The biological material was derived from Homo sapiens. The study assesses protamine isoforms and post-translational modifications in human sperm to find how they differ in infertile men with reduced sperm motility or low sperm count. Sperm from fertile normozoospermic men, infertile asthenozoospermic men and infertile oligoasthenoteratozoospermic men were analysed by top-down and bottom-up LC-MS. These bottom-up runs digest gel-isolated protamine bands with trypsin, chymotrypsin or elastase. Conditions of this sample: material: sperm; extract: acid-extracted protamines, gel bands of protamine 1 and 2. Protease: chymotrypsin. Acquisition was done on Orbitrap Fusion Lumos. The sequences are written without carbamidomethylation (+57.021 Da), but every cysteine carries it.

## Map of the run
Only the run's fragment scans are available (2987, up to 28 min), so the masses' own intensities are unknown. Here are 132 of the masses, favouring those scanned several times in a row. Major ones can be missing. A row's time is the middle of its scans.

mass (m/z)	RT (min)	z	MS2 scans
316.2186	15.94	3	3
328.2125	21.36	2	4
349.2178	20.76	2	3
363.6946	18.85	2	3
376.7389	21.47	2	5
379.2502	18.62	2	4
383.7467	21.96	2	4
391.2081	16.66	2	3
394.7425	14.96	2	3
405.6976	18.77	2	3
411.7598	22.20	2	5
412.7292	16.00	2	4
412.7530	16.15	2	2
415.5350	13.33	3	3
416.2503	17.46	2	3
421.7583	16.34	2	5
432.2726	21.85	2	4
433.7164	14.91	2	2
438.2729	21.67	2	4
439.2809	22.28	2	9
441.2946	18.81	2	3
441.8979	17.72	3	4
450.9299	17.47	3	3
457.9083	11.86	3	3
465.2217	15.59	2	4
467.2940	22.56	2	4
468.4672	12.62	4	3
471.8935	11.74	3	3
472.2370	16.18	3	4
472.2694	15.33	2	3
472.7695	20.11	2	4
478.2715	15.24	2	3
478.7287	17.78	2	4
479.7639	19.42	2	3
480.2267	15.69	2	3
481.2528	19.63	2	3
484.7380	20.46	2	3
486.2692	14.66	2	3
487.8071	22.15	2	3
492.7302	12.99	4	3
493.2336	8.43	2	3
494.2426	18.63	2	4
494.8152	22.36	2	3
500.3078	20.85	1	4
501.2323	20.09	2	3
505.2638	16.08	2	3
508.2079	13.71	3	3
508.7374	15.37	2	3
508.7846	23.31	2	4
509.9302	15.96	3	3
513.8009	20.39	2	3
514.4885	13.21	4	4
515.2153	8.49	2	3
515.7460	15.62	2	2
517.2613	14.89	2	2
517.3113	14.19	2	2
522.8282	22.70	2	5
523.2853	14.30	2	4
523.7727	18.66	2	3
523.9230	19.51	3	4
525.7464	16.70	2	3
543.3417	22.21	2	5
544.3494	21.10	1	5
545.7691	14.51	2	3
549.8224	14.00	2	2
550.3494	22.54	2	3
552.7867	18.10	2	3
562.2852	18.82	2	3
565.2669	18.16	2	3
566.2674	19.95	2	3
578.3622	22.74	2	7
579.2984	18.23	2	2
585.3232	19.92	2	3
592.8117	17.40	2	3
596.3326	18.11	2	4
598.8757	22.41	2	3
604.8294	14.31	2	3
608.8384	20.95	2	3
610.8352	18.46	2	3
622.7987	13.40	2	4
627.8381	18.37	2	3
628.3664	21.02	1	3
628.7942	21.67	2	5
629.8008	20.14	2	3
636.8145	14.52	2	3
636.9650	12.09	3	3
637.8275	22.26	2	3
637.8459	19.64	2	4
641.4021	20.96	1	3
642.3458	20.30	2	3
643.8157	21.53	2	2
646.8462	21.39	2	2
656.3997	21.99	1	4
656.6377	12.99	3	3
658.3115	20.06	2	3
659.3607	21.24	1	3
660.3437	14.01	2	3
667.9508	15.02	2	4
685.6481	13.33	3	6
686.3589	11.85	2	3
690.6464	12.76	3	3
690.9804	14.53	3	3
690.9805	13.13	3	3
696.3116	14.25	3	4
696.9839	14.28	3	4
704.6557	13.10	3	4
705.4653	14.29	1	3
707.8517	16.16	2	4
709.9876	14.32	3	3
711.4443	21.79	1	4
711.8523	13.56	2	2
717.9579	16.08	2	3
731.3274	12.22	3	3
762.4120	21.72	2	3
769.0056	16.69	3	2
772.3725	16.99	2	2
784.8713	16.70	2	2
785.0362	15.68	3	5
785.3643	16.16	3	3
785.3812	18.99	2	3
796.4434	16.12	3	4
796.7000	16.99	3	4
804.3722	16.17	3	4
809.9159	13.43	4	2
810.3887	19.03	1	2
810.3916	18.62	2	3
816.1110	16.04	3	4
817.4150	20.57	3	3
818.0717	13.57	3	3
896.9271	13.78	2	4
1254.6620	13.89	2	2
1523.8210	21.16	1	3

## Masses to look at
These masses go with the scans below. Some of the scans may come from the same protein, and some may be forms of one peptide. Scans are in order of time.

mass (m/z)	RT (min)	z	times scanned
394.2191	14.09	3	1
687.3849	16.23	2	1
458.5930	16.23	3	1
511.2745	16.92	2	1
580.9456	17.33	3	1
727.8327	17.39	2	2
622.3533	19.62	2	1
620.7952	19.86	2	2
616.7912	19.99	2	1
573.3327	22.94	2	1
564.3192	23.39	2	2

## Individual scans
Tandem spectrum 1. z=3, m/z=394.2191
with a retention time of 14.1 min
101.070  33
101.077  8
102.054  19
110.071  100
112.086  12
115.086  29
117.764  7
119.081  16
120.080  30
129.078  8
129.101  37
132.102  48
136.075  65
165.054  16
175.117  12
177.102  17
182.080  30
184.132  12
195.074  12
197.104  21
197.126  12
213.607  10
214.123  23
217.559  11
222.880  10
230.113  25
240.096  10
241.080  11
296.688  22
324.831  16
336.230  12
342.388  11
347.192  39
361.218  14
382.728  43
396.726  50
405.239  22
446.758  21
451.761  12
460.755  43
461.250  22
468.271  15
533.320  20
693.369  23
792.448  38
Peptide call: TQLRHGVQEL, 0.99
From: Keratin, type I cytoskeletal 9 (KRT9, P35527) (or a close relative), a common contaminant
Identified fragments: 132.102 y1, 230.113 b2, 347.192 b6++, 792.448 b7, 396.726 b7++, 460.755 b8++, 101.070 Q immonium, 102.054 E immonium, 110.071 H immonium, 112.086 R-NH3 immonium

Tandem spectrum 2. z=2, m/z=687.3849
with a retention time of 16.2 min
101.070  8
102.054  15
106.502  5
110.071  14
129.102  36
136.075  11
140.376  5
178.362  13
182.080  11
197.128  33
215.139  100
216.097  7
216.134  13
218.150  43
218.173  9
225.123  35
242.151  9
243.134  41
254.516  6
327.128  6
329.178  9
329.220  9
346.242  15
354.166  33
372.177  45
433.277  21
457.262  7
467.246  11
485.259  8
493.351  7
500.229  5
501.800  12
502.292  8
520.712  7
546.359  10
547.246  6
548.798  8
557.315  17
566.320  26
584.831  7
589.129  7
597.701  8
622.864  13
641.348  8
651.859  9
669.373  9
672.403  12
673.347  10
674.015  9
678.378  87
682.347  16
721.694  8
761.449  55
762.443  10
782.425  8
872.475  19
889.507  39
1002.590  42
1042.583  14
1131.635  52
Peptide call: EIELQSQLSKKA, 0.99
From: Keratin, type I cytoskeletal 9 (KRT9, P35527) (or a close relative), a common contaminant
Identified fragments: 218.150 y2, 346.242 y3, 433.277 y4, 546.359 y5, 761.449 y7, 889.507 y8, 1002.590 y9, 501.800 y9++, 1131.635 y10, 566.320 y10++, 622.864 y11++, 243.134 b2, 372.177 b3, 485.259 b4, 329.220 y3-NH3, 872.475 y8-NH3, 557.315 y10-H2O++, 225.123 b2-H2O, 354.166 b3-H2O, 467.246 b4-H2O, 102.054 a1, 215.139 a2, 457.262 a4, 678.378 prec-H2O++, 216.097 internal QS, 216.134 internal SK, 242.151 internal LQ, 329.178 internal LQS, 101.070 Q immonium

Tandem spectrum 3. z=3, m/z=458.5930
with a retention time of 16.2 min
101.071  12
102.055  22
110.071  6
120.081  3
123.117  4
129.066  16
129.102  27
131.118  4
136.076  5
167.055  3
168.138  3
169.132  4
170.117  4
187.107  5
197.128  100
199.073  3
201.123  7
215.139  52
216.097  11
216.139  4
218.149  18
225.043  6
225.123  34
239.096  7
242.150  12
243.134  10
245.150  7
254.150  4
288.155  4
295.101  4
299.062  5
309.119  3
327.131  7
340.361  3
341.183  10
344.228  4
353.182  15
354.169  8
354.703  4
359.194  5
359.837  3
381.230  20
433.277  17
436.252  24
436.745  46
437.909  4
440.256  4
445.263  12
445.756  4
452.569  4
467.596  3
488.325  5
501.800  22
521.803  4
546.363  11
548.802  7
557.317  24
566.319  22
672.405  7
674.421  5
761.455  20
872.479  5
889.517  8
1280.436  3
Same neutral mass as scan 2, in a different charge state and at about the same time. The peaks in common include scan 2's b2, y2, y4, y5, y7, y8, y9++ and y10++.
Peptide call: EIELQSQLSKKA, 0.99
From: Keratin, type I cytoskeletal 9 (KRT9, P35527) (or a close relative), a common contaminant
Identified fragments: 218.149 y2, 433.277 y4, 546.363 y5, 674.421 y6, 761.455 y7, 381.230 y7++, 889.517 y8, 445.263 y8++, 501.800 y9++, 566.319 y10++, 243.134 b2, 201.123 y2-NH3, 872.479 y8-NH3, 436.252 y8-H2O++, 436.745 y8-NH3++, 557.317 y10-H2O++, 225.123 b2-H2O, 354.169 b3-H2O, 102.055 a1, 215.139 a2, 216.097 internal QS, 242.150 internal LQ, 344.228 internal SKK, 101.071 Q immonium

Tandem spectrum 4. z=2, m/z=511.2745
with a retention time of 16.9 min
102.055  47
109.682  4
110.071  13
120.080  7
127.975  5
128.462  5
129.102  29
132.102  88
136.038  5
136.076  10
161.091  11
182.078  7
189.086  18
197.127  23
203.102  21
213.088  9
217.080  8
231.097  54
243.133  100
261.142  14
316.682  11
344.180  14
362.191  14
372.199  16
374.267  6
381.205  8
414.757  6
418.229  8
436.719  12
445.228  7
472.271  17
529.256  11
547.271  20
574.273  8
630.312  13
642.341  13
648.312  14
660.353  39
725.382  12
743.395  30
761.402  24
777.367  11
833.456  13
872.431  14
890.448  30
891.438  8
Peptide call: TSKTEITEL, 0.99
From: Keratin, type I cytoskeletal 13 (KRT13, P13646) (or a close relative), a common contaminant
Identified fragments: 132.102 y1, 261.142 y2, 362.191 y3, 833.456 y7, 189.086 b2, 418.229 b4, 547.271 b5, 660.353 b6, 761.402 b7, 381.205 b7++, 890.448 b8, 243.133 y2-H2O, 344.180 y3-H2O, 529.256 b5-H2O, 642.341 b6-H2O, 743.395 b7-H2O, 372.199 b7-H2O++, 872.431 b8-H2O, 436.719 b8-H2O++, 161.091 a2, 203.102 internal TE-CO, 213.088 internal TE-H2O, 231.097 internal TE, 445.228 internal TEIT, 102.055 E immonium

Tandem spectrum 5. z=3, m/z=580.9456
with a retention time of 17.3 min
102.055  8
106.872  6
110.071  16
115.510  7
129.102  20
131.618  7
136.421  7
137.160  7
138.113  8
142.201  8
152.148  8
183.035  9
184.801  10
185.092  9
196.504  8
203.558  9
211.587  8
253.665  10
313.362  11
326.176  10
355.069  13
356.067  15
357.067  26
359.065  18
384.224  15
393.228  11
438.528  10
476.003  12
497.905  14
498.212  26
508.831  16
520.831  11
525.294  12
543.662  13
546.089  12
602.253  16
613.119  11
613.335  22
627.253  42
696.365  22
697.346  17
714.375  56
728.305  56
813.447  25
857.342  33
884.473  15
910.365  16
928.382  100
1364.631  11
Peptide call: KAGLENTVAETECRY, 0.99
From: Keratin, type I cytoskeletal 13 (KRT13, P13646) (or a close relative), a common contaminant
Identified fragments: 498.212 y3, 627.253 y4, 728.305 y5, 857.342 y6, 928.382 y7, 613.335 b6, 714.375 b7, 813.447 b8, 884.473 b9, 910.365 y7-H2O, 696.365 b7-H2O, 697.346 b7-NH3, 102.055 E immonium

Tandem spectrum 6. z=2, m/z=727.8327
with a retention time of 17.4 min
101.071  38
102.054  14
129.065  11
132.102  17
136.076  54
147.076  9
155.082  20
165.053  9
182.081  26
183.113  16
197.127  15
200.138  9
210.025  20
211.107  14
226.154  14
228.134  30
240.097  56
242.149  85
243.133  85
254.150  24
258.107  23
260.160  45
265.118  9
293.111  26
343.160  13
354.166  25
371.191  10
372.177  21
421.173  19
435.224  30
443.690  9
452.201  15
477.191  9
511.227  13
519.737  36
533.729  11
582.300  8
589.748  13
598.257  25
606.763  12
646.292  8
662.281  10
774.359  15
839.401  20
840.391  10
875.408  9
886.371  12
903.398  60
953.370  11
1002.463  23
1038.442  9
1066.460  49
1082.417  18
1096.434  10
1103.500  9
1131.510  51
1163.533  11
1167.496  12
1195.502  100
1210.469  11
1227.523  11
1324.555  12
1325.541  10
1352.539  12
Peptide call: LNDM(+15.99)RQEYEQL, 0.99
From: Keratin, type I cytoskeletal 9 (KRT9, P35527) (or a close relative), a common contaminant
Identified fragments: 132.102 y1, 260.160 y2, 1227.523 y9, 228.134 b2, 343.160 b3, 646.292 b5, 774.359 b6, 903.398 b7, 452.201 b7++, 1066.460 b8, 533.729 b8++, 1195.502 b9, 598.257 b9++, 662.281 b10++, 242.149 y2-H2O, 243.133 y2-NH3, 371.191 y3-H2O, 372.177 y3-NH3, 1163.533 y9-CH4SO, 1324.555 y10-NH3, 211.107 b2-NH3, 582.300 b5-CH4SO, 839.401 b7-CH4SO, 886.371 b7-NH3, 443.690 b7-NH3++, 1002.463 b8-CH4SO, 1131.510 b9-CH4SO, 589.748 b9-NH3++, 200.138 a2, 875.408 a7, 240.097 internal QE-H2O, 258.107 internal QE, 265.118 internal EY-CO, 293.111 internal EY, 421.173 internal QEY, 101.071 Q immonium, 102.054 E immonium, 136.076 Y immonium

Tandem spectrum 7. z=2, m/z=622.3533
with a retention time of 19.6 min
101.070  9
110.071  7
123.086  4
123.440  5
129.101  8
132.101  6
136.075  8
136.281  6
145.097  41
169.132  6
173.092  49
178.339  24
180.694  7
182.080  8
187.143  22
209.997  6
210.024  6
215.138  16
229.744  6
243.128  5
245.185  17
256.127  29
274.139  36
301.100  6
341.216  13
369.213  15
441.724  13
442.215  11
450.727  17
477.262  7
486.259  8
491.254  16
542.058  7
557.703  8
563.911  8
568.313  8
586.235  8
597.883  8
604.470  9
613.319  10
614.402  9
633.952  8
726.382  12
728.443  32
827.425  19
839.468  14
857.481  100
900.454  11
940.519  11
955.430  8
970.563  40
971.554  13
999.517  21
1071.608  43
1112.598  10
Peptide call: TATIENNRVIL, 0.99
From: Keratin, type I cytoskeletal 13 (KRT13, P13646) (or a close relative), a common contaminant
Identified fragments: 132.101 y1, 245.185 y2, 614.402 y5, 728.443 y6, 857.481 y7, 970.563 y8, 1071.608 y9, 173.092 b2, 274.139 b3, 900.454 b8, 450.727 b8++, 999.517 b9, 1112.598 b10, 839.468 y7-H2O, 256.127 b3-H2O, 369.213 b4-H2O, 441.724 b8-H2O++, 442.215 b8-NH3++, 491.254 b9-H2O++, 145.097 a2, 187.143 internal TI-CO, 215.138 internal TI

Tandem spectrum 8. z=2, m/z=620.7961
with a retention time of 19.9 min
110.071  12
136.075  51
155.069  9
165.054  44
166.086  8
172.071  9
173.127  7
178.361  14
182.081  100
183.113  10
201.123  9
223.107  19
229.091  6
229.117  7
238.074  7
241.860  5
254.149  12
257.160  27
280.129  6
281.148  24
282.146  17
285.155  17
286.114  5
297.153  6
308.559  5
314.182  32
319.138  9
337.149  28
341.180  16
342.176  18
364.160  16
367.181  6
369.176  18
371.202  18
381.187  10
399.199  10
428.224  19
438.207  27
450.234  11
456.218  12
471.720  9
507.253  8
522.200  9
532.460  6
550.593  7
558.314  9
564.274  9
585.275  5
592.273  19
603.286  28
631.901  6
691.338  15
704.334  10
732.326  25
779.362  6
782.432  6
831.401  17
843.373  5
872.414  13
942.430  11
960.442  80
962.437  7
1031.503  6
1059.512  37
Peptide call: GGGLGGGYGGGLGGGF with an M+1 precursor, 0.90
From: Keratin, type I cytoskeletal 13 (KRT13, P13646) (or a close relative), a common contaminant
Identified fragments: 166.086 y1, 223.107 y2, 280.129 y3, 337.149 y4, 450.234 y5, 507.253 y6, 564.274 y7, 172.071 b3, 285.155 b4, 342.176 b5, 399.199 b6, 456.218 b7, 960.442 b13, 319.138 y4-H2O, 381.187 b6-H2O, 438.207 b7-H2O, 942.430 b13-H2O, 257.160 a4, 314.182 a5, 371.202 a6, 428.224 a7, 136.075 Y immonium

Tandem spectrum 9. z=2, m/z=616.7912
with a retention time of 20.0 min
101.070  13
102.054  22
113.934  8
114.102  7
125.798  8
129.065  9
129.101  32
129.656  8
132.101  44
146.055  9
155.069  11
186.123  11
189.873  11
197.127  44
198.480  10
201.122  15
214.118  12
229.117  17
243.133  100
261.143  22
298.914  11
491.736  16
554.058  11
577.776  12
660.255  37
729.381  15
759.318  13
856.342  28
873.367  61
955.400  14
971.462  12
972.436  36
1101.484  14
Peptide call: TGQNSGDVNVEI, 0.90
From: Keratin, type I cytoskeletal 9 (KRT9, P35527) (or a close relative), a common contaminant
Identified fragments: 132.101 y1, 261.143 y2, 660.255 b7, 759.318 b8, 873.367 b9, 972.436 b10, 1101.484 b11, 243.133 y2-H2O, 856.342 b9-NH3, 955.400 b10-NH3, 186.123 internal VN-CO, 201.122 internal VE-CO, 214.118 internal VN, 229.117 internal VE, 101.070 Q immonium, 102.054 E immonium

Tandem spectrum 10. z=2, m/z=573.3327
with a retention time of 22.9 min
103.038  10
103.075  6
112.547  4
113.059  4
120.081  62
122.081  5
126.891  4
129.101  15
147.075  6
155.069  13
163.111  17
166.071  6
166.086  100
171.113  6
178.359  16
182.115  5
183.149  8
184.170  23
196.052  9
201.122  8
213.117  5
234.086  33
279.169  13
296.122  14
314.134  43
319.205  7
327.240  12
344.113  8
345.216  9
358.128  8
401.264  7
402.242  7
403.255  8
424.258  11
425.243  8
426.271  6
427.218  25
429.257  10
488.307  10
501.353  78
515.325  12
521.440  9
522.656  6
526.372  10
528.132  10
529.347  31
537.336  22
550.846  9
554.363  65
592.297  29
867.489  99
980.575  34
Peptide call: KVVNLPTDLF, 0.90
From: Ropporin-1A (ROPN1, Q9HAT0) (or a close relative)
Identified fragments: 166.086 y1, 279.169 y2, 592.297 y5, 327.240 b3, 554.363 b5, 867.489 b8, 980.575 b9, 424.258 b4-NH3, 537.336 b5-NH3, 425.243 b8-H2O++, 526.372 a5, 296.122 internal PTD-H2O, 314.134 internal PTD, 426.271 internal VVNL, 427.218 internal LPTD, 120.081 F immonium

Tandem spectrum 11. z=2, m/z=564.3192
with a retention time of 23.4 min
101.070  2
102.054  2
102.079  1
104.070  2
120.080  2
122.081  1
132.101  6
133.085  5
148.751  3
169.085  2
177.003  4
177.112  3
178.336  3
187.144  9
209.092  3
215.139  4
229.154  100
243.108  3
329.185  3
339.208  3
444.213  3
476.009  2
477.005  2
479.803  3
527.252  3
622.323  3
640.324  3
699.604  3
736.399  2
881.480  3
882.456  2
Peptide call: TINQSLLEPL, 0.70
From: Keratin, type II cytoskeletal 1b (KRT77, Q7Z794) (or a close relative), a common contaminant, if the peptide is right
Identified fragments: 132.101 y1, 229.154 y2, 215.139 b2, 329.185 b3, 527.252 b5-NH3, 640.324 b6-NH3, 881.480 b8-H2O, 882.456 b8-NH3, 187.144 a2, 243.108 internal NQ, 101.070 Q immonium, 102.054 E immonium

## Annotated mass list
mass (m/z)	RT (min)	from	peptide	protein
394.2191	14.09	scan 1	TQLRHGVQEL	KRT9 (or a close relative), a contaminant
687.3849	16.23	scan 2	EIELQSQLSKKA	KRT9 (or a close relative), a contaminant
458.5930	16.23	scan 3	EIELQSQLSKKA	KRT9 (or a close relative), a contaminant
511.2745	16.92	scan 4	TSKTEITEL	KRT13 (or a close relative), a contaminant
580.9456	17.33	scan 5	KAGLENTVAETECRY	KRT13 (or a close relative), a contaminant
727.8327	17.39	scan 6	LNDM(+15.99)RQEYEQL	KRT9 (or a close relative), a contaminant
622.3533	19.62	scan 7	TATIENNRVIL	KRT13 (or a close relative), a contaminant
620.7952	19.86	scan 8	GGGLGGGYGGGLGGGF with an M+1 precursor	KRT13 (or a close relative), a contaminant
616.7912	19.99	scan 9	TGQNSGDVNVEI	KRT9 (or a close relative), a contaminant
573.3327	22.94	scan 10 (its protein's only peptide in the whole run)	KVVNLPTDLF	ROPN1 (or a close relative) (rests on one peptide)
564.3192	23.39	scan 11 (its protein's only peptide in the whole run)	TINQSLLEPL (uncertain)	KRT77 (or a close relative), a contaminant, if the peptide is right (rests on one peptide)

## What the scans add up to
- Scans 1, 2, 3, 6 and 9: 4 peptides of Keratin, type I cytoskeletal 9 (KRT9, P35527), a common contaminant. These scans cover residues 300-311, 323-333 and 371-392 of its 623 residues.
- Scans 4, 5, 7 and 8: 4 peptides of Keratin, type I cytoskeletal 13 (KRT13, P13646), a common contaminant. These scans cover residues 66-81, 168-178, 316-324 and 342-356 of its 458 residues.